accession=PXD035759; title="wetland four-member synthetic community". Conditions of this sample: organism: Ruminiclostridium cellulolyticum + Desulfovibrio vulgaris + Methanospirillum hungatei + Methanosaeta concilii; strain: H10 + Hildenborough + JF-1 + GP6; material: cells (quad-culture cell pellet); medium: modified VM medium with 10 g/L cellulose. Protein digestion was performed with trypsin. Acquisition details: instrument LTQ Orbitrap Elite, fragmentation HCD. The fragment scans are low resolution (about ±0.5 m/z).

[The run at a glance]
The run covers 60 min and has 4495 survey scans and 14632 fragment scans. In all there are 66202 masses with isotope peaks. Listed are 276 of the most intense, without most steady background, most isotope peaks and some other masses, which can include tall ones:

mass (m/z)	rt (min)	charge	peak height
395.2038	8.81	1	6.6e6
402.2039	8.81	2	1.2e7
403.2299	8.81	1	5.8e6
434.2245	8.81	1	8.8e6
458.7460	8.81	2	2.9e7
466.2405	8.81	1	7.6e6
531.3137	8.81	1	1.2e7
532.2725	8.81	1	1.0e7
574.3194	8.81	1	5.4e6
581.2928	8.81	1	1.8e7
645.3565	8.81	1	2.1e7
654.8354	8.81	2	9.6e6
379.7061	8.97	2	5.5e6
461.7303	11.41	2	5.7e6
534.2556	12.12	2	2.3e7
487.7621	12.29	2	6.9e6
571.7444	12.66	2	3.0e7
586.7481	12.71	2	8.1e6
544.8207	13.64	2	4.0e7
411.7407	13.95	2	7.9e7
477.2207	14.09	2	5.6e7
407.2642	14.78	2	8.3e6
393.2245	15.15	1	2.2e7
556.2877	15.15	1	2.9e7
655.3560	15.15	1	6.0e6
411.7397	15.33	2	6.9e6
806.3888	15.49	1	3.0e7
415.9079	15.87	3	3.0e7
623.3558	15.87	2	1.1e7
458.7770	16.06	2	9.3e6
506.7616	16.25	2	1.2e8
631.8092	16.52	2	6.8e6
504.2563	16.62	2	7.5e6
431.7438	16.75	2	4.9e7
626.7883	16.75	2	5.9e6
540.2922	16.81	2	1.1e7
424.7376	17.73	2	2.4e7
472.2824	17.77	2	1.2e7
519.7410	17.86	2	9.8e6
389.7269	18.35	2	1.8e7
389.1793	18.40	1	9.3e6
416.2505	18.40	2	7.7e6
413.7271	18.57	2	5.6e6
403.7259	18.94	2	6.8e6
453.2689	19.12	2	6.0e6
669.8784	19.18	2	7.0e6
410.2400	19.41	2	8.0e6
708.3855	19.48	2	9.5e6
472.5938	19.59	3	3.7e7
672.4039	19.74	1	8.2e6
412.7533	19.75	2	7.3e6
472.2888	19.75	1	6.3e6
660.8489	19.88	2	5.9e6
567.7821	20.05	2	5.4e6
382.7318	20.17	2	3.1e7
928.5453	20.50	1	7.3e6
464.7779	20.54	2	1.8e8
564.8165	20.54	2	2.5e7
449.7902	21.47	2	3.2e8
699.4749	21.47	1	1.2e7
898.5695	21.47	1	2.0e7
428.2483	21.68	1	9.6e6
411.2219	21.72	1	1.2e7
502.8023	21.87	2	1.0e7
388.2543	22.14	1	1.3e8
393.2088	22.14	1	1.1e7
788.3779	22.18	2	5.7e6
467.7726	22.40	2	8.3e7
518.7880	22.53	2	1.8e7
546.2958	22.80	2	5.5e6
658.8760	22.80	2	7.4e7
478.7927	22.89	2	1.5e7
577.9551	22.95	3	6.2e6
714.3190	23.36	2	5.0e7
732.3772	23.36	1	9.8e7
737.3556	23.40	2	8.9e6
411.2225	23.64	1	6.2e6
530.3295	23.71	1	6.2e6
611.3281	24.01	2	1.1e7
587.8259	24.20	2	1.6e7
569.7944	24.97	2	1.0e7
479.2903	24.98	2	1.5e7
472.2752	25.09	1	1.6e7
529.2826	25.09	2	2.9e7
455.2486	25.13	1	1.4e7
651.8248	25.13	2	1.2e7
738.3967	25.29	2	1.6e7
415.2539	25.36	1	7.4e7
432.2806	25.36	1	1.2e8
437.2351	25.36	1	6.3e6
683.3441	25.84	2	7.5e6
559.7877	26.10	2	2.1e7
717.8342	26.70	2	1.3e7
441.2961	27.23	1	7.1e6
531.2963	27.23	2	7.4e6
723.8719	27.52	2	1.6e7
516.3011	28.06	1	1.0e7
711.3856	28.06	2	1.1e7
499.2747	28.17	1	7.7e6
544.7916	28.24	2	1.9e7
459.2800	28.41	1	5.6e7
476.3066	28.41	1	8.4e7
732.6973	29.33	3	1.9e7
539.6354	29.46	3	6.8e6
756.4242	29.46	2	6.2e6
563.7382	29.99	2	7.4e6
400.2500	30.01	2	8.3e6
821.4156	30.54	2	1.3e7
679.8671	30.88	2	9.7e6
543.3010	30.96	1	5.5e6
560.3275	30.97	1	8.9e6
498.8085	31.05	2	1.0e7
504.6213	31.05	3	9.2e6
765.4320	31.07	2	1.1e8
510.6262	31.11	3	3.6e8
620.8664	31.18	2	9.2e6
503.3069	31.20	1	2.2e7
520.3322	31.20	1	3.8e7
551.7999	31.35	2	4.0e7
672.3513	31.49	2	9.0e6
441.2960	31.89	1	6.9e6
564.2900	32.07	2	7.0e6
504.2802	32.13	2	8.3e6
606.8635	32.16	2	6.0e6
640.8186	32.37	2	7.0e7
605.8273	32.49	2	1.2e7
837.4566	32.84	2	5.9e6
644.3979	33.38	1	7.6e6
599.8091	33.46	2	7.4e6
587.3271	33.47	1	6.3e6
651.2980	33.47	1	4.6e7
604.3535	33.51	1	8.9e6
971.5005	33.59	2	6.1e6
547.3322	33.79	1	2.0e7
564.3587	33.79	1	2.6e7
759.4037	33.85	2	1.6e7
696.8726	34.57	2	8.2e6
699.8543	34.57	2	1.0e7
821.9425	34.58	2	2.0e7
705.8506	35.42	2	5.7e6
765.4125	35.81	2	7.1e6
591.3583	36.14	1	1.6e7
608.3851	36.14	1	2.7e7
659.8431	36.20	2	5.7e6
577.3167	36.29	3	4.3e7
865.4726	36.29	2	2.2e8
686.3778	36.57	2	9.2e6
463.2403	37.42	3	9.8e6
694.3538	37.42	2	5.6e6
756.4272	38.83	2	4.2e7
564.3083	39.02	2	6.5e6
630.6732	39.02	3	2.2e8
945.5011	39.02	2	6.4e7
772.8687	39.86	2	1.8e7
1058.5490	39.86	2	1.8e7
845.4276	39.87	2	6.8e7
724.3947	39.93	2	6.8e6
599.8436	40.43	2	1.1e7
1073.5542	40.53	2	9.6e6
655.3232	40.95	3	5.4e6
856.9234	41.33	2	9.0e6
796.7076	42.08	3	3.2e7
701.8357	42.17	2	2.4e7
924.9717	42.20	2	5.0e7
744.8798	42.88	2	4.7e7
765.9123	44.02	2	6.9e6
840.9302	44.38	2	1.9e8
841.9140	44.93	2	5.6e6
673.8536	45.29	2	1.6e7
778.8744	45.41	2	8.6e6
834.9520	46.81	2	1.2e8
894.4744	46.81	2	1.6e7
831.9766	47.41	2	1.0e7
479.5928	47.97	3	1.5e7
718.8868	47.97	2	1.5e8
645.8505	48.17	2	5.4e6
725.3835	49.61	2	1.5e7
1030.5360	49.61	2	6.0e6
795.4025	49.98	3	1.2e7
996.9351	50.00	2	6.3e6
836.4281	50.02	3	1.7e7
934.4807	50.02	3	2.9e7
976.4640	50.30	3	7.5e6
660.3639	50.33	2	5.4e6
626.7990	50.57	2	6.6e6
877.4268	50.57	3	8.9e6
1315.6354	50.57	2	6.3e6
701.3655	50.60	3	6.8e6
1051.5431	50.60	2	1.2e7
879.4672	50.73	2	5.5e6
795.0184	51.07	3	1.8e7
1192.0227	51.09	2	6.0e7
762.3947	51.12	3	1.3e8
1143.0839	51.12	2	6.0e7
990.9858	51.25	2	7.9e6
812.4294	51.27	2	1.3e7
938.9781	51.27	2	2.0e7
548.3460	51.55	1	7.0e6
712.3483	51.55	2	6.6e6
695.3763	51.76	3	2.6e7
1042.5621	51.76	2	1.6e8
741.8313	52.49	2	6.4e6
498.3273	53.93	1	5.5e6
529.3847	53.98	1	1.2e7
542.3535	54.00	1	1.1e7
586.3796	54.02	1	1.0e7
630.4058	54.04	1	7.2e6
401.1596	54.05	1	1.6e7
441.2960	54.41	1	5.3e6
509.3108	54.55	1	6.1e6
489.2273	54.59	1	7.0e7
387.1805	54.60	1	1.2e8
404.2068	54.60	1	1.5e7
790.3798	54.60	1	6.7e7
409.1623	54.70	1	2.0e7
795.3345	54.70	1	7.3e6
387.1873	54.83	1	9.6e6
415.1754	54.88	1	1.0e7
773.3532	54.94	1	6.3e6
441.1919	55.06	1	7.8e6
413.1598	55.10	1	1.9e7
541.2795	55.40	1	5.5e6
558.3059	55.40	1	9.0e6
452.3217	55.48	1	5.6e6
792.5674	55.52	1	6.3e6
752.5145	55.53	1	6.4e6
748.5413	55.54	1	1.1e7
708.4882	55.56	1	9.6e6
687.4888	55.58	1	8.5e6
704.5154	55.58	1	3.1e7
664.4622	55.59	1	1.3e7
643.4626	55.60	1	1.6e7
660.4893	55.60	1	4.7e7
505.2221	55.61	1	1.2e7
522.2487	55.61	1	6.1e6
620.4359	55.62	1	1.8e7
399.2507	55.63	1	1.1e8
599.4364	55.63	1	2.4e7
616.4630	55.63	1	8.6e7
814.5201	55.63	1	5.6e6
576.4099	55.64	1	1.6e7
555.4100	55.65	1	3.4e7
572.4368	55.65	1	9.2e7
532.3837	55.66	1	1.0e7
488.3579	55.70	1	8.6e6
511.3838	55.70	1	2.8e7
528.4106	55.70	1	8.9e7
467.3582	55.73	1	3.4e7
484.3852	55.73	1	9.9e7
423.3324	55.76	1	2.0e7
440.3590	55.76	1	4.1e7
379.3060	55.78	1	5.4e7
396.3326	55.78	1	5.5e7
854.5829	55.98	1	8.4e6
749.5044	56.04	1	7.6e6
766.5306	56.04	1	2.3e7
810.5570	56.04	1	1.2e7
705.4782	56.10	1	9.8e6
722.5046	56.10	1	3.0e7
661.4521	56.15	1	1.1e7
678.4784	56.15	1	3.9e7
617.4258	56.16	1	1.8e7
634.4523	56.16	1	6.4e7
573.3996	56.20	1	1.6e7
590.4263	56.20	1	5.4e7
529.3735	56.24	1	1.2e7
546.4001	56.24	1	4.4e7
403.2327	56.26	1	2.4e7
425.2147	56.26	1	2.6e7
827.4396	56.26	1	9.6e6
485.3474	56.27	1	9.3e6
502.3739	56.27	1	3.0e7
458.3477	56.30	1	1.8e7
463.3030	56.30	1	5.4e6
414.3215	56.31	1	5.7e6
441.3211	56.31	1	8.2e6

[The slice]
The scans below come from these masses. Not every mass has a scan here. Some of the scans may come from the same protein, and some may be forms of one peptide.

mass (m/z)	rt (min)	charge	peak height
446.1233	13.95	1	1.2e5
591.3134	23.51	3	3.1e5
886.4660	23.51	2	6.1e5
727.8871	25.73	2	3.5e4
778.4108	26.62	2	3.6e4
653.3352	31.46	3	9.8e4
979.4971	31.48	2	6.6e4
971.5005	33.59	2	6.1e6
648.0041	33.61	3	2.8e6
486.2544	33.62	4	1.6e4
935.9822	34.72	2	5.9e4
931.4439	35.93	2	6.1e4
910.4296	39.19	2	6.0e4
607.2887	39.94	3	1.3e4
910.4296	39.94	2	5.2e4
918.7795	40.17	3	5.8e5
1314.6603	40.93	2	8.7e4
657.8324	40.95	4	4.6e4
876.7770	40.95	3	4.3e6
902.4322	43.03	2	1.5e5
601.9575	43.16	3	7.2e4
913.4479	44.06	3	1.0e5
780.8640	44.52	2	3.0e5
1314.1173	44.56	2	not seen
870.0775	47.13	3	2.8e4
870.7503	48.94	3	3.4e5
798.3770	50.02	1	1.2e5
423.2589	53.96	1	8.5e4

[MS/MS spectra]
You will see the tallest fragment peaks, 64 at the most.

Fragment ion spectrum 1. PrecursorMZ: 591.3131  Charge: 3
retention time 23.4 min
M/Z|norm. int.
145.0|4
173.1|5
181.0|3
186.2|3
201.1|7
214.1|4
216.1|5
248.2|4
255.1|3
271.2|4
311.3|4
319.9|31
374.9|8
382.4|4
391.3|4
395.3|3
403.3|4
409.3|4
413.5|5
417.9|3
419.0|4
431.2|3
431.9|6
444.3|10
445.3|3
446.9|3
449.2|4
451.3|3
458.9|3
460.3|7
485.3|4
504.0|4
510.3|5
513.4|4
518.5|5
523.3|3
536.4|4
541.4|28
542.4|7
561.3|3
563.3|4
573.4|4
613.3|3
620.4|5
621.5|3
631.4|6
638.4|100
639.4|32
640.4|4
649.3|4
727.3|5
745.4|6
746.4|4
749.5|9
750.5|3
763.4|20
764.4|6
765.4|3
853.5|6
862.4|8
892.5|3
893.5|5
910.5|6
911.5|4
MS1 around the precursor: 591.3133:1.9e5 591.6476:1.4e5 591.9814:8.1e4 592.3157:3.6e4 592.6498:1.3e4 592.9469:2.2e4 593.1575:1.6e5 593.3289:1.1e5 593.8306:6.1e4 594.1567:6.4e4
Annotation:
ion	m/z
y2+	248.2
y4+	444.3
y5+	541.4
y6+	638.4
y6++	319.9
y8+	853.5
y9+	910.5
b2+	201.1
b4+	449.2
b5+	536.4
b6+	649.3
b7+	763.4
b8+	862.4
y6-H2O+	620.4
y7-NH3+	749.5
y7-H2O++	374.9
b4-H2O+	431.2
b6-H2O+	631.4
b7-H2O+	745.4
a2+	173.1
y4+ iso1	445.3
y5+ iso1	542.4
y6+ iso1	639.4
y7-NH3+ iso1	750.5
b7+ iso1	764.4
y9+ iso1	911.5
First choice: VTTM(ox)SINVGSQPPPVTK
Probability correct: 99%

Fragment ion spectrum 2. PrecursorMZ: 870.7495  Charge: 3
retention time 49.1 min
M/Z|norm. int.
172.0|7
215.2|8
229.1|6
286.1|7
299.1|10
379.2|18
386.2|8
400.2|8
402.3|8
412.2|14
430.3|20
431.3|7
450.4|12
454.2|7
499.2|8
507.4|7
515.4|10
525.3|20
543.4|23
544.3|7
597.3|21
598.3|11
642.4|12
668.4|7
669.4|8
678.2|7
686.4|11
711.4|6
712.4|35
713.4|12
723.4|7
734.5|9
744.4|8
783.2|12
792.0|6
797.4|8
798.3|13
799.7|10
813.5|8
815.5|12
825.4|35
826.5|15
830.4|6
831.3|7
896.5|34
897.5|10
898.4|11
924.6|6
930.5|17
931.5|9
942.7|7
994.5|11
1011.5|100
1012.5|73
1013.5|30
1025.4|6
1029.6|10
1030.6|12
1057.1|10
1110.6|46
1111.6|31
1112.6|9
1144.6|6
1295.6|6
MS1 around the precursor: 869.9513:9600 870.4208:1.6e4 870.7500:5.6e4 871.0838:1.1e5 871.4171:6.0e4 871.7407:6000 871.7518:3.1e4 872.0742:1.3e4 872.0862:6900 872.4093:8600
Annotation:
ion	m/z
y3+	379.2
y4+	450.4
y5+	597.3
y5++	299.1
y6+	712.4
y7+	825.4
y8+	896.5
y9+	1011.5
y10+	1110.6
y12+	1295.6
y14++	734.5
y17++	898.4
b5+	430.3
b6+	543.4
b8+	744.4
b9+	815.5
b10+	930.5
b11+	1029.6
y9-NH3+	994.5
b5-H2O+	412.2
b6-H2O+	525.3
b9-H2O+	797.4
a5+	402.3
a6+ or b11++	515.4
b5+ iso1	431.3
b6+ iso1	544.3
y6+ iso1	713.4
y7+ iso1	826.5
y8+ iso1	897.5
b10+ iso1	931.5
y9+ iso1	1012.5
y10+ iso1	1111.6
First choice: LSGTALSNADVNGDGQVDALDFATMK
Probability correct: 99%

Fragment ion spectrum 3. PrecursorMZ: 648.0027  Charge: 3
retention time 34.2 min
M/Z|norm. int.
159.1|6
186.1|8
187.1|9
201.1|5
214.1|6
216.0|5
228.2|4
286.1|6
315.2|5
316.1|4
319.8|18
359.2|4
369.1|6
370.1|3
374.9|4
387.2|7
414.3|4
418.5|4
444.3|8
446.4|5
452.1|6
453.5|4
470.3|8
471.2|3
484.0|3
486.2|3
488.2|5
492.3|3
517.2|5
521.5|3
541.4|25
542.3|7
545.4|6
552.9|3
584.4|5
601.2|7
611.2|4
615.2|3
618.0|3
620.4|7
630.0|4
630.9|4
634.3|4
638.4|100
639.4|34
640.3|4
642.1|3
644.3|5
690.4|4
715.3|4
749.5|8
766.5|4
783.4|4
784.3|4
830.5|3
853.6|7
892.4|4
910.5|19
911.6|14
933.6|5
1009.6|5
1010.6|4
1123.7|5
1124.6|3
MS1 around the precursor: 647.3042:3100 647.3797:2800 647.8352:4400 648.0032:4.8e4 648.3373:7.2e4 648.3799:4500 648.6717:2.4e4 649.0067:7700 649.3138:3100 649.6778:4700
Against scan 1, the neutral mass is about 170.07 Da heavier. Recurring here: that scan's y4+, y5+, y6+, y6++, y8+ and y9+. Shifted by that mass: that scan's b7+ to 933.6 (b9+ here).
Annotation:
ion	m/z
y4+	444.3
y5+	541.4
y6+	638.4
y6++	319.8
y7+	766.5
y8+	853.6
y9+	910.5
y10+	1009.6
y11+	1123.7
b2+	187.1
b3+	286.1
b4+	387.2
b5+	488.2
b9+	933.6
b11++	545.4
y6-H2O+	620.4
y7-NH3+	749.5
b5-H2O+	470.3
b5-H2O+ iso1	471.2
y5+ iso1	542.3
y6+ iso1	639.4
y9+ iso1	911.6
y10+ iso1	1010.6
y11+ iso1	1124.6
First choice: ADVTTMSINVGSQPPPVTK
Probability correct: 99%

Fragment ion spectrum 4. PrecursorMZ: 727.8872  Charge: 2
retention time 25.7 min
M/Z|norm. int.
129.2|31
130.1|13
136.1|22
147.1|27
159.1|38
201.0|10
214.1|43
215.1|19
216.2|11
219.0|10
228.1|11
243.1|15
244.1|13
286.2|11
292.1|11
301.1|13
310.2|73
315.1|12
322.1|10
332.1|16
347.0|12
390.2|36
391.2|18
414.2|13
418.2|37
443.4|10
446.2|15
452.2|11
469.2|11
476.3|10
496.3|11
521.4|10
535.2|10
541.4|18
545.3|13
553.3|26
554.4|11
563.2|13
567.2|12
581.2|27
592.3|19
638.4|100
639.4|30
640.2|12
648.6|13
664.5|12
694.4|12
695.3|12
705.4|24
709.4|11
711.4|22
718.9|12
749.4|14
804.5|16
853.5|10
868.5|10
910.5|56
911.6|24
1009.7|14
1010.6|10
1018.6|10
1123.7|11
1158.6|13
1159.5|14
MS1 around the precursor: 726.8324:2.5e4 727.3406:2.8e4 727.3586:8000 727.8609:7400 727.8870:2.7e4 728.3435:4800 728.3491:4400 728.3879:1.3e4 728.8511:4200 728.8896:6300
Relative to scan 3, the neutral mass is about 487.23 Da lighter. Recurring here: that scan's y5+, y6+, y8+, y9+, y10+ and y11+. Moved by the same mass: scan 3's b9+ to 446.2 (b4+ here).
Annotation:
ion	m/z
y1+	147.1
y5+	541.4
y6+	638.4
y8+	853.5
y9+	910.5
y10+	1009.7
y11+	1123.7
b2+	219.0
b3+	332.1
b4+	446.2
b5+	545.3
y1-H2O+	129.2
y7-NH3+	749.4
b2-H2O+	201.0
a4+	418.2
p-H2O++	718.9
y6+ iso1	639.4
y9+ iso1	911.6
y10+ iso1	1010.6
First choice: MSINVGSQPPPVTK
Probability correct: 99%

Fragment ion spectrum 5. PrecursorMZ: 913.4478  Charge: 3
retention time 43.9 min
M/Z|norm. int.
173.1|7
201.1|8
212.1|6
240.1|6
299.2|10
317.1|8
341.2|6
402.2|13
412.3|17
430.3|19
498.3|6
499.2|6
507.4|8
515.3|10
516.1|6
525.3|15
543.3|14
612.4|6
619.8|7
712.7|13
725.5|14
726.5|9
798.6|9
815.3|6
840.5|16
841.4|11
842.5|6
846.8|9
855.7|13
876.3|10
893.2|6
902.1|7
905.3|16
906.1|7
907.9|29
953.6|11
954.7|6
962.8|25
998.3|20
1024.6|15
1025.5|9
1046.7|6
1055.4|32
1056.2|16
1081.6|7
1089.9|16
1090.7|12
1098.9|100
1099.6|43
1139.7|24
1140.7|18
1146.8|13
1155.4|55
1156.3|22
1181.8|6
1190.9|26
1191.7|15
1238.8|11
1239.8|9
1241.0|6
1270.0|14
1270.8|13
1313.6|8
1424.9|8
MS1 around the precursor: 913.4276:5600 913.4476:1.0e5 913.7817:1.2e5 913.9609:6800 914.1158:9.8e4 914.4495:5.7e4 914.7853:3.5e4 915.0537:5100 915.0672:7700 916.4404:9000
Compared with scan 2, the neutral mass is about 128.09 Da heavier. The peaks in common include scan 2's b5+, b6+ and b9+. Shifted by that mass: that scan's y3+ to 507.4 (y4+ here), y5+ to 725.5 (y6+ here), y6+ to 840.5 (y7+ here), y7+ to 953.6 (y8+ here), y8+ to 1024.6 (y9+ here).
Annotation:
ion	m/z
y4+	507.4
y6+	725.5
y7+	840.5
y8+	953.6
y9+	1024.6
y10+	1139.7
y11+	1238.8
y11++	619.8
y13++	712.7
y15++	798.6
y16++	855.7
y17++	905.3
y18++	962.8
y19++	998.3
y20++	1055.4
y21++	1098.9
y22++	1155.4
y23++	1190.9
y25++	1270.0
b2+	201.1
b5+	430.3
b6+	543.3
b9+	815.3
y23-H2O++	1181.8
b3-H2O+	240.1
b4-H2O+	341.2
b5-H2O+	412.3
b6-H2O+	525.3
b7-H2O+	612.4
a2+	173.1
a5+	402.2
b11++ or a6+	515.3
y7+ iso1	841.4
y8+ iso1	954.7
y9+ iso1	1025.5
y10+ iso1	1140.7
y11+ iso1	1239.8
First choice: LSGTALSNADVNGDGQVDALDFATMKK
Probability correct: 99%

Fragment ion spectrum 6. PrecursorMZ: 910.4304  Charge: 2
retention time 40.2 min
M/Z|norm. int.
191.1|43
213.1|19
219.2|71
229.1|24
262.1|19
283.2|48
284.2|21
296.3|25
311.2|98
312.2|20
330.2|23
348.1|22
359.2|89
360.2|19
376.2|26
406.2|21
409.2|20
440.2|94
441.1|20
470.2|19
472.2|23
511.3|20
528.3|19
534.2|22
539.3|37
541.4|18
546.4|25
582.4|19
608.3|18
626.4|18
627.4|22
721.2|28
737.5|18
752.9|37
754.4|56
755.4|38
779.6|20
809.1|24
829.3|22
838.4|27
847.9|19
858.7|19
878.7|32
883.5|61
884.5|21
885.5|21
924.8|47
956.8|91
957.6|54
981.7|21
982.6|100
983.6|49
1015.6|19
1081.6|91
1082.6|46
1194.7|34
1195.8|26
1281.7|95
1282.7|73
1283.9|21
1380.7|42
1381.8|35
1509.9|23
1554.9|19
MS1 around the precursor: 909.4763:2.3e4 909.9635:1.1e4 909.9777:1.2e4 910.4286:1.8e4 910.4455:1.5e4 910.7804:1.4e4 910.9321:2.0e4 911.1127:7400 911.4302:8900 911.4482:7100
Annotation:
ion	m/z
y4+	406.2
y5+	534.2
y7+	754.4
y8+	883.5
y9+	982.6
y10+	1081.6
y10++	541.4
y11+	1194.7
y12+	1281.7
y13+	1380.7
y14+	1509.9
b2+	311.2
b3+	440.2
b4+	539.3
b5+	626.4
b7+	838.4
y7-NH3+	737.5
b5-H2O+	608.3
a2+	283.2
a4+	511.3
b3+ iso1	441.1
y8+ iso1	884.5
y9+ iso1	983.6
y10+ iso1	1082.6
y11+ iso1	1195.8
y12+ iso1	1282.7
y13+ iso1	1381.8
First choice: M(ox)YEVSLVVEGYQSSGR
Probability correct: 99%

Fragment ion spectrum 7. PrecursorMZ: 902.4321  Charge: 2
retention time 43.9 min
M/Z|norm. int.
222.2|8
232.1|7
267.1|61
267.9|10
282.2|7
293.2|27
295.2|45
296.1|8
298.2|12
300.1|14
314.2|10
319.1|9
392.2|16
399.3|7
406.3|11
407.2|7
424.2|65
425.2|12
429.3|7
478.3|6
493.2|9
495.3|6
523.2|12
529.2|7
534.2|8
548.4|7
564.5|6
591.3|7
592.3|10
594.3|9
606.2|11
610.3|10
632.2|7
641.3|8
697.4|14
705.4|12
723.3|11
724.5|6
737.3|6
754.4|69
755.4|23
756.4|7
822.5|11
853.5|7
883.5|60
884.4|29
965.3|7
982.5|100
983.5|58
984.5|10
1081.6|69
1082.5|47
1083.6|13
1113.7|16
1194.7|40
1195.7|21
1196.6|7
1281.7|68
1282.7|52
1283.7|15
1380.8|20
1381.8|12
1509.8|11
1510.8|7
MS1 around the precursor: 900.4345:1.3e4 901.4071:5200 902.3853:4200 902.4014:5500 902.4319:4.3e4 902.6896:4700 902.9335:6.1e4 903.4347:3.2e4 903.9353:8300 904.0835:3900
Relative to scan 6, this peptide measures about 16.00 Da lighter. The peaks in common include that scan's y7+, y8+, y9+, y10+, y11+, y12+, y13+ and y14+. Moved by the same mass: scan 6's b2+ to 295.2, b3+ to 424.2, b4+ to 523.2, b5+ to 610.3, b7+ to 822.5.
Annotation:
ion	m/z
y2+	232.1
y3+	319.1
y4+	406.3
y5+	534.2
y6+	697.4
y7+	754.4
y8+	883.5
y9+	982.5
y10+	1081.6
y11+	1194.7
y12+	1281.7
y12++	641.3
y13+	1380.8
y14+	1509.8
b2+	295.2
b3+	424.2
b4+	523.2
b5+	610.3
b6+	723.3
b7+	822.5
y7-NH3+	737.3
b5-H2O+	592.3
b6-H2O+	705.4
a2+	267.1
a4+	495.3
b3+ iso1	425.2
y7+ iso1	755.4
y8+ iso1	884.4
y9+ iso1	983.5
y10+ iso1	1082.5
y11+ iso1	1195.7
y12+ iso1	1282.7
y13+ iso1	1381.8
y14+ iso1	1510.8
First choice: MYEVSLVVEGYQSSGR
Probability correct: 99%

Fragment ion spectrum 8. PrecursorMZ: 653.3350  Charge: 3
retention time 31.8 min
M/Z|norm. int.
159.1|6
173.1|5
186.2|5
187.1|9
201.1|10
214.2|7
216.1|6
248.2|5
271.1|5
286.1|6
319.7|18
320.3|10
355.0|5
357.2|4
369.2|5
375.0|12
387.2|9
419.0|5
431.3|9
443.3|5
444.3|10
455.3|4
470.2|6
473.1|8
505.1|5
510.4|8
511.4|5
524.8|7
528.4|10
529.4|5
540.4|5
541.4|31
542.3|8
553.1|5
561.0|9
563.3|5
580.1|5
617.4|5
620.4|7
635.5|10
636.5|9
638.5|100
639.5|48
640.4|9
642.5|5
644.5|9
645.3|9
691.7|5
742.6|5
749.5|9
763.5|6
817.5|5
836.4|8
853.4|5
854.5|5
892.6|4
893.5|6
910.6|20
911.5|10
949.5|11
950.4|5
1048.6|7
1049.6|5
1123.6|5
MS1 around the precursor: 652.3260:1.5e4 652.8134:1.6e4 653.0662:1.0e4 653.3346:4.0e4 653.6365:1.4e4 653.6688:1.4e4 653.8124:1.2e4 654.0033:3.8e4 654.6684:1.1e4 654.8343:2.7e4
Against scan 3, the neutral mass is about 16.00 Da heavier. The peaks in common include scan 3's b4+, y4+, y5+, y6+, y6++, y8+, y9+ and y11+. Shifted by that mass: that scan's b9+ to 949.5.
Annotation:
ion	m/z
y2+	248.2
y4+	444.3
y5+	541.4
y6+	638.5
y6++	319.7
y8+	853.4
y9+	910.6
y11+	1123.6
b2+	187.1
b3+	286.1
b4+	387.2
b6+	635.5
b9+	949.5
b10+	1048.6
b10++	524.8
y6-H2O+	620.4
y7-NH3+	749.5
y8-NH3+	836.4
y9-NH3+	893.5
b4-H2O+	369.2
b5-H2O+	470.2
b6-H2O+	617.4
b8-H2O+	817.5
a2+	159.1
y5+ iso1	542.3
y6+ iso1	639.5
y9+ iso1	911.5
b9+ iso1	950.4
b10+ iso1	1049.6
First choice: ADVTTM(ox)SINVGSQPPPVTK
Probability correct: 99%

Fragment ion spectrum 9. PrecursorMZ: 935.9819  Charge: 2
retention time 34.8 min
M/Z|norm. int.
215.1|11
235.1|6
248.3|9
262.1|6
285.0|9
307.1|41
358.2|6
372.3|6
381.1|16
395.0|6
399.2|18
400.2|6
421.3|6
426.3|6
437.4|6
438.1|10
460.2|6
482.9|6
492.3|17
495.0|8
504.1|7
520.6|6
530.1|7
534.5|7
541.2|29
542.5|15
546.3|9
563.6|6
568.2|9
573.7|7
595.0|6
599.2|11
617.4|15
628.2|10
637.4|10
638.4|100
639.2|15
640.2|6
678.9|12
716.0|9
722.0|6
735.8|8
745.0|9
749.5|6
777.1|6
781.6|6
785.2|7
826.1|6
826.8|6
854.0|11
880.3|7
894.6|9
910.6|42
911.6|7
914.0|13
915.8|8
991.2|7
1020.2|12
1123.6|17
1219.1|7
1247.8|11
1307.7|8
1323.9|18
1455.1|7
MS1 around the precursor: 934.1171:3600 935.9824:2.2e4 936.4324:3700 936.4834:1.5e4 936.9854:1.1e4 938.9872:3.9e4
Against scan 3, the neutral mass is about 71.04 Da lighter. Recurring here: that scan's y5+, y6+, y9+ and y11+. Moved by the same mass: scan 3's b3+ to 215.1 (b2+ here).
Annotation:
ion	m/z
y2+	248.3
y5+	541.2
y6+	638.4
y9+	910.6
y11+	1123.6
y13+	1323.9
b2+	215.1
y4-H2O+	426.3
y7-NH3+	749.5
b4-H2O+	399.2
b5-H2O+	530.1
b6-H2O+	617.4
b4-H2O+ iso1	400.2
y9+ iso1	911.6
First choice: DVTTMSINVGSQPPPVTK
Probability correct: 99%

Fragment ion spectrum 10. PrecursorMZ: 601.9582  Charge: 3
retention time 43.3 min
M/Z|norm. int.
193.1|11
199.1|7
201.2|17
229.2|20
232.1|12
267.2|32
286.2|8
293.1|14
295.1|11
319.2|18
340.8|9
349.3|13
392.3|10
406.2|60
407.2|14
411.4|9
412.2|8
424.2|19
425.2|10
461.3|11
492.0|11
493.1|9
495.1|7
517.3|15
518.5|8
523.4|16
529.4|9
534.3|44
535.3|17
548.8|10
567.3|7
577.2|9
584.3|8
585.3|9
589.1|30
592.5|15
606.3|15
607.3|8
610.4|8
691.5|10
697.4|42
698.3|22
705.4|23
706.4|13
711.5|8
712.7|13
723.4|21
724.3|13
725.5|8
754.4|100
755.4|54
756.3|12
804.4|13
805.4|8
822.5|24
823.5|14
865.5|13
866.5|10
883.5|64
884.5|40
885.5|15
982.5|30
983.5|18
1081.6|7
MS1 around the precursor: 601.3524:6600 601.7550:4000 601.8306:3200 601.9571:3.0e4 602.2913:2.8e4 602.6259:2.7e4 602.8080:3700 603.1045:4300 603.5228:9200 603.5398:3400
Same neutral mass as scan 7, in a different charge state. Shared peaks include that scan's y3+, y4+, y5+, y6+, y7+, y8+, y9+ and y10+.
Annotation:
ion	m/z
y2+	232.1
y3+	319.2
y4+	406.2
y5+	534.3
y6+	697.4
y6++	349.3
y7+	754.4
y8+	883.5
y9+	982.5
y9++	492.0
y10+	1081.6
b2+	295.1
b3+	424.2
b4+	523.4
b5+	610.4
b6+	723.4
b7+	822.5
b8++	461.3
y8-H2O+	865.5
b6-H2O+	705.4
b7-H2O+	804.4
a2+	267.2
y4+ iso1	407.2
y5+ iso1	535.3
y6+ iso1	698.3
b6-H2O+ iso1	706.4
b7-H2O+ iso1	805.4
b7+ iso1	823.5
y8+ iso1	884.5
y9+ iso1	983.5
First choice: MYEVSLVVEGYQSSGR
Probability correct: 99%

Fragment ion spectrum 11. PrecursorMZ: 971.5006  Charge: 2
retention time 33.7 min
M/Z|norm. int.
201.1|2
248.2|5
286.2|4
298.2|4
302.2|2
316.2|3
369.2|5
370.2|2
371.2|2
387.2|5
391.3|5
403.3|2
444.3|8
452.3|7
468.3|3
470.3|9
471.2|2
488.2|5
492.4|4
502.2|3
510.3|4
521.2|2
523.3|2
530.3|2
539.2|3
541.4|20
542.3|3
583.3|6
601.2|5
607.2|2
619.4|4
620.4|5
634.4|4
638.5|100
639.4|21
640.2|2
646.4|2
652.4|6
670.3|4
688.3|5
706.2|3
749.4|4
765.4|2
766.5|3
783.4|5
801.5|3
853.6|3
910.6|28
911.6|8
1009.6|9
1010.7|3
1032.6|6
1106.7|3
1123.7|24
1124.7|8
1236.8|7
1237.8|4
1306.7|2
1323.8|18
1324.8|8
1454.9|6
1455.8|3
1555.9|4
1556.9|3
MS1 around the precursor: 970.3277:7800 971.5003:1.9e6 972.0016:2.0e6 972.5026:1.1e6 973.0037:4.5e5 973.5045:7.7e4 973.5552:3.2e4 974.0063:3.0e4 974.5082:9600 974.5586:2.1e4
Same neutral mass as scan 3, at another charge and at about the same time. Shared peaks include that scan's y4+, y5+, y6+, y7+, y8+, y9+, y10+ and y11+.
Annotation:
ion	m/z
y2+	248.2
y4+	444.3
y5+	541.4
y6+	638.5
y7+	766.5
y8+	853.6
y9+	910.6
y10+	1009.6
y11+	1123.7
y12+	1236.8
y13+	1323.8
y14+	1454.9
y15+	1555.9
b3+	286.2
b4+	387.2
b5+	488.2
b6+	619.4
b10+	1032.6
y5-H2O+	523.3
y6-H2O+	620.4
y7-NH3+	749.4
y11-NH3+	1106.7
y13-NH3+	1306.7
b4-H2O+	369.2
b5-H2O+	470.3
b6-H2O+	601.2
b7-H2O+	688.3
b8-H2O+	801.5
y5+ iso1	542.3
y6+ iso1	639.4
y9+ iso1	911.6
y10+ iso1	1010.7
y11+ iso1	1124.7
y12+ iso1	1237.8
y13+ iso1	1324.8
y14+ iso1	1455.8
y15+ iso1	1556.9
First choice: ADVTTMSINVGSQPPPVTK
Probability correct: 99%

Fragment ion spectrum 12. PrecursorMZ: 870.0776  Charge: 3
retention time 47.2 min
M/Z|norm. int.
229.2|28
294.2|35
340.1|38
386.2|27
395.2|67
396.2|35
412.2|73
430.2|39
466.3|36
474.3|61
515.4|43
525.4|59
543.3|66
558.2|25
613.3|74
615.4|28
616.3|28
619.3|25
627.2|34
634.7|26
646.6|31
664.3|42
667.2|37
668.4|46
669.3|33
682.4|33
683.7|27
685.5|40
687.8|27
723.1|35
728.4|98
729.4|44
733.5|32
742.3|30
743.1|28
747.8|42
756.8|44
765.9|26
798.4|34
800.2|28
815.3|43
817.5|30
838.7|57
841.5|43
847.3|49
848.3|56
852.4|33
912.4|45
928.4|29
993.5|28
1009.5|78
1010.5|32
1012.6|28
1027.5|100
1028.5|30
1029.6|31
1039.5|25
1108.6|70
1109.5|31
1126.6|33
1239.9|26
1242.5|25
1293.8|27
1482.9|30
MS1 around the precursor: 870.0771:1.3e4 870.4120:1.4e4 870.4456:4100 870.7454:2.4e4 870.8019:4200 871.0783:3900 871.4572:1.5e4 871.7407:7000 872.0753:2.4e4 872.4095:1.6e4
Annotation: nothing assigned
First choice: unassigned

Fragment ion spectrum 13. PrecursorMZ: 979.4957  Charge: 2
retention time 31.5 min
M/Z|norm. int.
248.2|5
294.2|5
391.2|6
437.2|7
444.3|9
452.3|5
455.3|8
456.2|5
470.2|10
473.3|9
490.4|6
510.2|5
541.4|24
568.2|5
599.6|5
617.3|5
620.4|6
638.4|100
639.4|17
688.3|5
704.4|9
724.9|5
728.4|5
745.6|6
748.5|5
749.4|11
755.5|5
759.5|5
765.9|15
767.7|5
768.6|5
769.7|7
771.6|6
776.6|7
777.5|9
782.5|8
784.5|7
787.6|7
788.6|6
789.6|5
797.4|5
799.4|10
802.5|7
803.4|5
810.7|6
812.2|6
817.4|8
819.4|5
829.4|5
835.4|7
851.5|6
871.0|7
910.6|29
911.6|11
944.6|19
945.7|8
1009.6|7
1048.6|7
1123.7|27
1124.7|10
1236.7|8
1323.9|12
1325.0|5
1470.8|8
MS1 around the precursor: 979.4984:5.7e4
The same neutral mass as scan 8, at another charge and at about the same time. Recurring here: that scan's b10+, y2+, y4+, y5+, y6+, y9+ and y11+.
Annotation:
ion	m/z
y2+	248.2
y4+	444.3
y5+	541.4
y6+	638.4
y9+	910.6
y10+	1009.6
y11+	1123.7
y12+	1236.7
y13+	1323.9
y14+	1470.8
b8+	835.4
b10+	1048.6
y6-H2O+	620.4
y7-H2O+	748.5
y15-H2O++	777.5
b5-H2O+	470.2
b6-H2O+	617.3
b7-H2O+	704.4
b8-H2O+	817.4
y6+ iso1	639.4
y9+ iso1	911.6
y11+ iso1	1124.7
y13+ iso1	1325.0
First choice: ADVTTM(ox)SINVGSQPPPVTK
Probability correct: 99%

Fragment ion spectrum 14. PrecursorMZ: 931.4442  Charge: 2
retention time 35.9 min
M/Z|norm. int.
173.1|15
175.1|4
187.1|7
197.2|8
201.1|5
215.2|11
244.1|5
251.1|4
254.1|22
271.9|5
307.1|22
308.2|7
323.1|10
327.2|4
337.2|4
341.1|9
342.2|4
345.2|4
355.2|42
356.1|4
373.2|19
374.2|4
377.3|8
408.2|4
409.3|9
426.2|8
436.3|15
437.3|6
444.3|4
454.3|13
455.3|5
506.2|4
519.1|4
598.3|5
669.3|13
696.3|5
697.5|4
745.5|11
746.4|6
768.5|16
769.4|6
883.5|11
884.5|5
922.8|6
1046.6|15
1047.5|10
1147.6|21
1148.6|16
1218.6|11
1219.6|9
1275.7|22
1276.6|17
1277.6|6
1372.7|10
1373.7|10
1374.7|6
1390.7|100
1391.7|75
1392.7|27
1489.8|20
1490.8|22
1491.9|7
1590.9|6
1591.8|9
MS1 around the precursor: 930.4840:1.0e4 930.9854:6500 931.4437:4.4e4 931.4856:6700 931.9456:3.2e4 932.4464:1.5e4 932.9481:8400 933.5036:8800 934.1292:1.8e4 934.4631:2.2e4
Annotation:
ion	m/z
y1+	175.1
y3+	377.3
y4+	506.2
y5+	669.3
y6+	768.5
y7+	883.5
y8+	1046.6
y9+	1147.6
y10+	1218.6
y11+	1275.7
y12+	1390.7
y13+	1489.8
y13++	745.5
y14+	1590.9
b4+	373.2
y12-H2O+	1372.7
y12-NH3+	1373.7
b3-H2O+	254.1
b4-H2O+	355.2
b5-H2O+	454.3
b8-H2O+	697.5
a3+	244.1
a4+	345.2
a5+	444.3
p-H2O++	922.8
b4-H2O+ iso1	356.1
b4+ iso1	374.2
b5-H2O+ iso1	455.3
y6+ iso1	769.4
y7+ iso1	884.5
y8+ iso1	1047.5
y9+ iso1	1148.6
y10+ iso1	1219.6
y11+ iso1	1276.6
y12-NH3+ iso1	1374.7
y12+ iso1	1391.7
y13+ iso1	1490.8
First choice: GTITVDGATYDVYETTR
Probability correct: 99%

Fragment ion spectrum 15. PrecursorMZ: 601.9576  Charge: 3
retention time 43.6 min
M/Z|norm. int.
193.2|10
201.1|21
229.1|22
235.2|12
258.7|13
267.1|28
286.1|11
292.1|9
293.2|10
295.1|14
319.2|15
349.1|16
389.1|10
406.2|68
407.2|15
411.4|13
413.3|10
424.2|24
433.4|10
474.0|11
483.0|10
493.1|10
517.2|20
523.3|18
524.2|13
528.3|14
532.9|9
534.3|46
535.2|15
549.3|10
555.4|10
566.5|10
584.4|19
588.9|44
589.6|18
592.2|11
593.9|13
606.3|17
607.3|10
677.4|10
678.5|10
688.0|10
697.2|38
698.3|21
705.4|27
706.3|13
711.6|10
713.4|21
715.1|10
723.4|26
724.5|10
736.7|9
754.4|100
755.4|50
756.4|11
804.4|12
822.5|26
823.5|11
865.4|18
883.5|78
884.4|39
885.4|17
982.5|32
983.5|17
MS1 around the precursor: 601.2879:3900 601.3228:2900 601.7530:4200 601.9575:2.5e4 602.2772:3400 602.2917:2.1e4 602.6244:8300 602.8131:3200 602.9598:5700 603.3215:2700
The same neutral mass as scan 7, in a different charge state and at about the same time. Shared peaks include that scan's b7+, y3+, y4+, y5+, y6+, y7+, y8+ and y9+.
Annotation:
ion	m/z
y3+	319.2
y4+	406.2
y5+	534.3
y6+	697.2
y7+	754.4
y8+	883.5
y9+	982.5
b2+	295.1
b3+	424.2
b4+	523.3
b6+	723.4
b7+	822.5
y11-H2O++	588.9
b6-H2O+	705.4
b7-H2O+	804.4
y4+ iso1	407.2
y5+ iso1	535.2
y6+ iso1	698.3
b6-H2O+ iso1	706.3
b6+ iso1	724.5
y7+ iso1	755.4
b7+ iso1	823.5
y8+ iso1	884.4
y9+ iso1	983.5
First choice: MYEVSLVVEGYQSSGR
Probability correct: 99%

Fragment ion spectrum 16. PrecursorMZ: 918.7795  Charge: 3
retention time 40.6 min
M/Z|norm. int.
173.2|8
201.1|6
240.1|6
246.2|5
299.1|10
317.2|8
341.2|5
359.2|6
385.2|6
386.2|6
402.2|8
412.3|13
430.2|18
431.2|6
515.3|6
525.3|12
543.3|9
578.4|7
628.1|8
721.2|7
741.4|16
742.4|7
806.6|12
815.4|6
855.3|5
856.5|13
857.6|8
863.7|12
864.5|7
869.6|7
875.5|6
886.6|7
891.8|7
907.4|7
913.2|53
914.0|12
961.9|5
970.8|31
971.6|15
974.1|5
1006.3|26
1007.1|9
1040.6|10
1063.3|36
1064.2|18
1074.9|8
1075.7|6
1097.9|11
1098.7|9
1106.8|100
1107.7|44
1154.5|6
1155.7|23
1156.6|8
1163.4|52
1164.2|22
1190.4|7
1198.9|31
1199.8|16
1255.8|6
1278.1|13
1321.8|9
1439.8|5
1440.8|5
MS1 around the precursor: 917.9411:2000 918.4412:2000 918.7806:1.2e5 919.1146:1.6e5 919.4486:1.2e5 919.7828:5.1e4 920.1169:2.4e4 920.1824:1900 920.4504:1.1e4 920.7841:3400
Compared with scan 5, the neutral mass is about 16.00 Da heavier. Recurring here: that scan's b2+, b5+, b6+ and b9+. Shifted by that mass, divided by the ion's charge: scan 5's y6+ to 741.4, y7+ to 856.5, y9+ to 1040.6, y10+ to 1155.7, y11++ to 628.1.
Annotation:
ion	m/z
y6+	741.4
y7+	856.5
y9+	1040.6
y10+	1155.7
y10++	578.4
y11++	628.1
y13+	1439.8
y15++	806.6
y16++	863.7
y18++	970.8
y19++	1006.3
y20++	1063.3
y21++	1106.8
y22++	1163.4
y23++	1198.9
y25++	1278.1
b2+	201.1
b4+	359.2
b5+	430.2
b6+	543.3
b9+	815.4
b4-H2O+	341.2
b5-H2O+	412.3
b6-H2O+	525.3
a2+	173.2
b5+ iso1	431.2
y6+ iso1	742.4
y7+ iso1	857.6
y10+ iso1	1156.6
y13+ iso1	1440.8
First choice: LSGTALSNADVNGDGQVDALDFATM(ox)KK
Probability correct: 99%

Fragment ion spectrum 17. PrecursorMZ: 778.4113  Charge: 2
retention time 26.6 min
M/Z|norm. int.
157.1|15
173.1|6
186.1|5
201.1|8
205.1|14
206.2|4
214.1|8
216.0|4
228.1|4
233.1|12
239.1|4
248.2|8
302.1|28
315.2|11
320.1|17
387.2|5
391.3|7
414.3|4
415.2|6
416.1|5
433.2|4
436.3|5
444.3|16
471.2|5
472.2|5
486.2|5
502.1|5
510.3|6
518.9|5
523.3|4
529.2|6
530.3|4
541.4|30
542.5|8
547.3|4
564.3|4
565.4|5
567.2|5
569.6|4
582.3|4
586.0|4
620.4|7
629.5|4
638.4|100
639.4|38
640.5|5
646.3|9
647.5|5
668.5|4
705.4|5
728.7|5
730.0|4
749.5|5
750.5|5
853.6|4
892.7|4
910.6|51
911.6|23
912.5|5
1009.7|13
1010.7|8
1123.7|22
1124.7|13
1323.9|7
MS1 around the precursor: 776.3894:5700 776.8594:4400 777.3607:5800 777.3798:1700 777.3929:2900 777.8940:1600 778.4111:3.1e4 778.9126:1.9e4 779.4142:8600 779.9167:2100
Compared with scan 4, this peptide measures about 101.05 Da heavier. The peaks in common include scan 4's y5+, y6+, y8+, y9+, y10+ and y11+. Moved by the same mass: scan 4's b2+ to 320.1 (b3+ here), b3+ to 433.2 (b4+ here), b4+ to 547.3 (b5+ here), b5+ to 646.3 (b6+ here), y1+ to 248.2 (y2+ here).
Annotation:
ion	m/z
y2+	248.2
y4+	444.3
y5+	541.4
y6+	638.4
y8+	853.6
y9+	910.6
y10+	1009.7
y11+	1123.7
y13+	1323.9
b2+	233.1
b3+	320.1
b4+	433.2
b5+	547.3
b6+	646.3
y6-H2O+	620.4
y7-NH3+	749.5
b3-H2O+	302.1
b4-H2O+	415.2
b5-H2O+	529.2
b6-NH3+	629.5
a2+	205.1
y5+ iso1	542.5
y6+ iso1	639.4
y9+ iso1	911.6
y10+ iso1	1010.7
y11+ iso1	1124.7
First choice: TMSINVGSQPPPVTK
Probability correct: 99%

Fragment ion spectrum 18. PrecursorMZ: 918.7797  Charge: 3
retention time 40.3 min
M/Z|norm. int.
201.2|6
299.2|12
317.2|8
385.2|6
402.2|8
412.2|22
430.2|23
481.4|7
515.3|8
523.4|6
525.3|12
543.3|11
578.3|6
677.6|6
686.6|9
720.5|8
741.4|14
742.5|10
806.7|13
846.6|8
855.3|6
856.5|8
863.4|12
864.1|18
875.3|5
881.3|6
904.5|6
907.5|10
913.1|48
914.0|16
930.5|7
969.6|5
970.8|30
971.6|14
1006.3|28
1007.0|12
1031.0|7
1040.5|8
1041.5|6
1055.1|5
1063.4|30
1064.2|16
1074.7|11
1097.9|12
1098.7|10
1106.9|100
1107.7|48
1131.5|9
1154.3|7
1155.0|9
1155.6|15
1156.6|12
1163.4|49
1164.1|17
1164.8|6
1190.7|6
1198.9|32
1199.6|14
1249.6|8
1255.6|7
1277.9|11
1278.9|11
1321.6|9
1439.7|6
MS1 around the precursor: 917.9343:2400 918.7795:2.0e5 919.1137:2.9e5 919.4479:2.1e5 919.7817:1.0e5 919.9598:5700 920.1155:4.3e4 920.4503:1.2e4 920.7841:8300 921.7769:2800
The same precursor as scan 16 and at about the same time. Shared peaks include scan 16's y16++, y18++, y19++, y20++, y21++, y22++, y23++ and y25++.
Annotation:
ion	m/z
y4+	523.4
y6+	741.4
y7+	856.5
y8+	969.6
y9+	1040.5
y10+	1155.6
y10++	578.3
y13+	1439.7
y13++	720.5
y15++	806.7
y16++	863.4
y18++	970.8
y19++	1006.3
y20++	1063.4
y21++	1106.9
y22++	1163.4
y23++	1198.9
y25++	1277.9
y26++	1321.6
y26+++	881.3
b2+	201.2
b5+	430.2
b6+	543.3
b10+	930.5
y22-H2O++	1154.3
b5-H2O+	412.2
b6-H2O+	525.3
a5+	402.2
y9+ iso1	1041.5
y10+ iso1	1156.6
First choice: LSGTALSNADVNGDGQVDALDFATM(ox)KK
Probability correct: 99%

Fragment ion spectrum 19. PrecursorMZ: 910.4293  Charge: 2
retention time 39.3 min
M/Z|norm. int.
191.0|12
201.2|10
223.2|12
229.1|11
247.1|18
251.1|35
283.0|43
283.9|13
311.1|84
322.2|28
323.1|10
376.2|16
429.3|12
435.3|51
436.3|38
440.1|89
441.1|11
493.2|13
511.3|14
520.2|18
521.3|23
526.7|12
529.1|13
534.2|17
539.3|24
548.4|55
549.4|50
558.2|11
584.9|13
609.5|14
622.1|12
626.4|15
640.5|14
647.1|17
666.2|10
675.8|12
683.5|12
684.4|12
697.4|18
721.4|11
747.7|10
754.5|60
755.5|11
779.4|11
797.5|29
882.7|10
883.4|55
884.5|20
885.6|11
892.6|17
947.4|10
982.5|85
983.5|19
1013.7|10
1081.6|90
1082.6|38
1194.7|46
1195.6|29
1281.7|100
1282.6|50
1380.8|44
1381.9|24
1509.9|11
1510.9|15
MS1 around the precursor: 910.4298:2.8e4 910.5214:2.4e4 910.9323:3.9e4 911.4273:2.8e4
The same precursor as scan 6. Recurring here: scan 6's y7+, y8+, y9+, y10+, y11+, y12+, y13+ and y14+.
Annotation:
ion	m/z
y5+	534.2
y6+	697.4
y7+	754.5
y8+	883.4
y9+	982.5
y10+	1081.6
y11+	1194.7
y12+	1281.7
y13+	1380.8
y14+	1509.9
b2+	311.1
b3+	440.1
b4+	539.3
b5+	626.4
b4-H2O+	521.3
b6-H2O+	721.4
a2+	283.0
a4+	511.3
b3+ iso1	441.1
y7+ iso1	755.5
y8+ iso1	884.5
y9+ iso1	983.5
y10+ iso1	1082.6
y11+ iso1	1195.6
y12+ iso1	1282.6
y13+ iso1	1381.9
First choice: M(ox)YEVSLVVEGYQSSGR
Probability correct: 99%

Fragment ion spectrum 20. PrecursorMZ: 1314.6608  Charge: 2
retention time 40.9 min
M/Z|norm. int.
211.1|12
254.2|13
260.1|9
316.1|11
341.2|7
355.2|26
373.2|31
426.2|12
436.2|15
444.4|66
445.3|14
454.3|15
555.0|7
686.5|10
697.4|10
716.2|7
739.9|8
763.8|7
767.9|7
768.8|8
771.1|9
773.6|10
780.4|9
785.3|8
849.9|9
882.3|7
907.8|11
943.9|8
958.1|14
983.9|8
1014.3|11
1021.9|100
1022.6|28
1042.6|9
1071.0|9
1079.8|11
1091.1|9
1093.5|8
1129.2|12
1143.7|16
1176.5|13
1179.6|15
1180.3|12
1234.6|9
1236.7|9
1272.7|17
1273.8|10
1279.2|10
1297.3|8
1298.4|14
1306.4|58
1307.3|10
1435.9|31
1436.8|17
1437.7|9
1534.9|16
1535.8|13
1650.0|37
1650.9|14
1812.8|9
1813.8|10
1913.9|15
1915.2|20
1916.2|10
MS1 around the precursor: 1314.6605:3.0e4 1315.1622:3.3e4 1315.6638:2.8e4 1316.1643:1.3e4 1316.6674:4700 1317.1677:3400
Compared with scan 14, this peptide measures about 766.43 Da heavier. The peaks in common include that scan's b4+. Moved by the same mass: that scan's y3+ to 1143.7 (y10+ here), y4+ to 1272.7 (y11+ here), y5+ to 1435.9 (y12+ here), y6+ to 1534.9 (y13+ here), y7+ to 1650.0 (y14+ here).
Annotation:
ion	m/z
y2+	260.1
y4+	444.4
y6+	686.5
y9+	1042.6
y10+	1143.7
y11+	1272.7
y12+	1435.9
y13+	1534.9
y13++	767.9
y14+	1650.0
y18++	1021.9
b4+	373.2
b3-H2O+	254.2
b4-H2O+	355.2
b5-H2O+	454.3
b8-H2O+	697.4
y4+ iso1	445.3
y11+ iso1	1273.8
y12+ iso1	1436.8
y13+ iso1	1535.8
y14+ iso1	1650.9
First choice: GTITVDGATYDVYETTRVNQPSIK
Probability correct: 99%

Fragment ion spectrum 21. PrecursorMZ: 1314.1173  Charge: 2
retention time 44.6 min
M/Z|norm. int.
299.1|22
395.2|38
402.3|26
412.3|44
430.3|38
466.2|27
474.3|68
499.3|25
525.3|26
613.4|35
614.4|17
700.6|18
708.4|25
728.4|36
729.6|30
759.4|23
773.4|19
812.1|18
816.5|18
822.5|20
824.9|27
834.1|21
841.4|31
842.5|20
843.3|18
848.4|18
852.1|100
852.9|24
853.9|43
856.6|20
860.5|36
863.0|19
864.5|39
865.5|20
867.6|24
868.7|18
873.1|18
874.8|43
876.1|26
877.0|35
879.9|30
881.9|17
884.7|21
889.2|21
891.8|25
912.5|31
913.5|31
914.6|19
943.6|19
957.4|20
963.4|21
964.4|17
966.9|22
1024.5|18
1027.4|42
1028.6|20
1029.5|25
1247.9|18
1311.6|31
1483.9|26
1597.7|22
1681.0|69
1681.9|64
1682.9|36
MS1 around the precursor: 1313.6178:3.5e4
Annotation:
ion	m/z
y3+	395.2
y4+	466.2
y5+	613.4
y6+	728.4
y7+	841.4
y8+	912.5
y9+	1027.4
y12+	1311.6
y14+	1483.9
y15+	1597.7
b5+	430.3
b11+	1029.5
b5-H2O+	412.3
b6-H2O+	525.3
a5+	402.3
y5+ iso1	614.4
y7+ iso1	842.5
First choice: LSGTALSNADVNGDGQVDALDFATM(ox)K isolated at M+1
Probability correct: 85%

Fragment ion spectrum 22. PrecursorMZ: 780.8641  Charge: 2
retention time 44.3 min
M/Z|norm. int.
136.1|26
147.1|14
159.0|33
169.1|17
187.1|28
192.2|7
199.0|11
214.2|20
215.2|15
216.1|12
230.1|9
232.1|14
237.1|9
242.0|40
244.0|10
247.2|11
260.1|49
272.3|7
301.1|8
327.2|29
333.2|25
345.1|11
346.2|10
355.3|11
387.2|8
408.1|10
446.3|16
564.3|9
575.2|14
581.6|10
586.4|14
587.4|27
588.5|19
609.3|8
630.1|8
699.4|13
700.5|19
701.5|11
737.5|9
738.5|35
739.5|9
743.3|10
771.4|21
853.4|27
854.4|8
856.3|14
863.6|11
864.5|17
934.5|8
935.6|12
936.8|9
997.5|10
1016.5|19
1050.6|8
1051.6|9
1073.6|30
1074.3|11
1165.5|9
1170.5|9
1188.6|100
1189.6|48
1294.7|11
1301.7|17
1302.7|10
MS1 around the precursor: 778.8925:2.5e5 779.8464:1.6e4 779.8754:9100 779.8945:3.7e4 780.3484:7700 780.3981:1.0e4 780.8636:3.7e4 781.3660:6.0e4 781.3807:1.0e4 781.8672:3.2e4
Annotation:
ion	m/z
y1+	147.1
y2+	333.2
y3+	446.3
y5+	738.5
y6+	853.4
y7+	1016.5
y8+	1073.6
y9+	1188.6
y10+	1301.7
b3+	260.1
y9-H2O+	1170.5
b3-H2O+	242.0
b4-H2O+	355.3
a3+	232.1
immonium Y	136.1
y5+ iso1	739.5
y6+ iso1	854.4
y9+ iso1	1189.6
y10+ iso1	1302.7
First choice: TGTIDGYDYELWK
Probability correct: 99%

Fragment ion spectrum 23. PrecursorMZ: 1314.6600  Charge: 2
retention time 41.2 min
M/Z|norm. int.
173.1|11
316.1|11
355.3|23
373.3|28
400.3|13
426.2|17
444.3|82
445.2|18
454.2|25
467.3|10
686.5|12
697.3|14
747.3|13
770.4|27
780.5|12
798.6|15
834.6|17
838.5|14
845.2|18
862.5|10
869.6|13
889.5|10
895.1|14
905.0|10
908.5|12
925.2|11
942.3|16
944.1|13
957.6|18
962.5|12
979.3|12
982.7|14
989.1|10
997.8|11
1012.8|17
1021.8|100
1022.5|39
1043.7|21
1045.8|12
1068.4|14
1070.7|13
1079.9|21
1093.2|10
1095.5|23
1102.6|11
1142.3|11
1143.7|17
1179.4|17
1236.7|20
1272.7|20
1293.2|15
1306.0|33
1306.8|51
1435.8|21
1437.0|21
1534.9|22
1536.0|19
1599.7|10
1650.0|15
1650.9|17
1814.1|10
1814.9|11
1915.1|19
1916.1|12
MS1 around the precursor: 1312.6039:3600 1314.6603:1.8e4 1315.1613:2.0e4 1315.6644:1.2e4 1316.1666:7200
The same precursor as scan 20 and at about the same time. Recurring here: scan 20's y4+, y6+, y10+, y11+, y12+, y13+, y14+ and y18++.
Annotation:
ion	m/z
y4+	444.3
y6+	686.5
y10+	1143.7
y11+	1272.7
y12+	1435.8
y13+	1534.9
y14+	1650.0
y16++	957.6
y18++	1021.8
y21++	1179.4
b4+	373.3
b20++	1093.2
y4-H2O+	426.2
b4-H2O+	355.3
b8-H2O+	697.3
b9-H2O+	798.6
b10-NH3+	962.5
p-H2O++	1306.0
y4+ iso1	445.2
y12+ iso1	1437.0
y13+ iso1	1536.0
y14+ iso1	1650.9
First choice: GTITVDGATYDVYETTRVNQPSIK
Probability correct: 90%

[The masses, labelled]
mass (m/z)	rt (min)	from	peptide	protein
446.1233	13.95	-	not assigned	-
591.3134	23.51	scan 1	VTTM(ox)SINVGSQPPPVTK	Endo-1,4-beta-xylanase (B8I7X1)
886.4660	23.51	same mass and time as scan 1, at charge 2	VTTM(ox)SINVGSQPPPVTK	Endo-1,4-beta-xylanase (B8I7X1)
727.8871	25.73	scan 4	MSINVGSQPPPVTK	Endo-1,4-beta-xylanase (B8I7X1)
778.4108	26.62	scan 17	TMSINVGSQPPPVTK	Endo-1,4-beta-xylanase (B8I7X1)
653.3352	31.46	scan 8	ADVTTM(ox)SINVGSQPPPVTK	Endo-1,4-beta-xylanase (B8I7X1)
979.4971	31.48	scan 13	ADVTTM(ox)SINVGSQPPPVTK	Endo-1,4-beta-xylanase (B8I7X1)
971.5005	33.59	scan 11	ADVTTMSINVGSQPPPVTK	Endo-1,4-beta-xylanase (B8I7X1)
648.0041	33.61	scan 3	ADVTTMSINVGSQPPPVTK	Endo-1,4-beta-xylanase (B8I7X1)
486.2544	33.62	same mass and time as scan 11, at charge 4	ADVTTMSINVGSQPPPVTK	Endo-1,4-beta-xylanase (B8I7X1)
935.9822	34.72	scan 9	DVTTMSINVGSQPPPVTK	Endo-1,4-beta-xylanase (B8I7X1)
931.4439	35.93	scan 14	GTITVDGATYDVYETTR	Endo-1,4-beta-xylanase (B8I7X1)
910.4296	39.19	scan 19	M(ox)YEVSLVVEGYQSSGR	Endo-1,4-beta-xylanase (B8I7X1)
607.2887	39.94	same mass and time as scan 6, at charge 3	M(ox)YEVSLVVEGYQSSGR	Endo-1,4-beta-xylanase (B8I7X1)
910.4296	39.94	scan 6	M(ox)YEVSLVVEGYQSSGR	Endo-1,4-beta-xylanase (B8I7X1)
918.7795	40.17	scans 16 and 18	LSGTALSNADVNGDGQVDALDFATM(ox)KK	Endo-1,4-beta-xylanase (B8I7X1)
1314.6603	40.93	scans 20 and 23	GTITVDGATYDVYETTRVNQPSIK	Endo-1,4-beta-xylanase (B8I7X1)
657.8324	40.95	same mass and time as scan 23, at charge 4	GTITVDGATYDVYETTRVNQPSIK	Endo-1,4-beta-xylanase (B8I7X1)
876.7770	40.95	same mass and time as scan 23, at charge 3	GTITVDGATYDVYETTRVNQPSIK	Endo-1,4-beta-xylanase (B8I7X1)
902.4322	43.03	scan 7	MYEVSLVVEGYQSSGR	Endo-1,4-beta-xylanase (B8I7X1)
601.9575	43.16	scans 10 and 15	MYEVSLVVEGYQSSGR	Endo-1,4-beta-xylanase (B8I7X1)
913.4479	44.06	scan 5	LSGTALSNADVNGDGQVDALDFATMKK	Endo-1,4-beta-xylanase (B8I7X1)
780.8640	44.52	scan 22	TGTIDGYDYELWK	Endo-1,4-beta-xylanase (B8I7X1)
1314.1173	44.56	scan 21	LSGTALSNADVNGDGQVDALDFATM(ox)K isolated at M+1	Endo-1,4-beta-xylanase (B8I7X1)
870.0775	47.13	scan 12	not assigned	-
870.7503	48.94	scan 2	LSGTALSNADVNGDGQVDALDFATMK	Endo-1,4-beta-xylanase (B8I7X1)
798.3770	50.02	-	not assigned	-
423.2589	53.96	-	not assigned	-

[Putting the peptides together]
- Scans 1, 2, 3, 4, 5, 6, 7, 8, 9, 10, 11, 13, 14, 15, 16, 17, 18, 19, 20, 21, 22 and 23: 11 peptides of Endo-1,4-beta-xylanase (Ccel_0750, B8I7X1). These scans cover residues 35-47, 139-162, 202-236 and 263-289 of its 298 residues.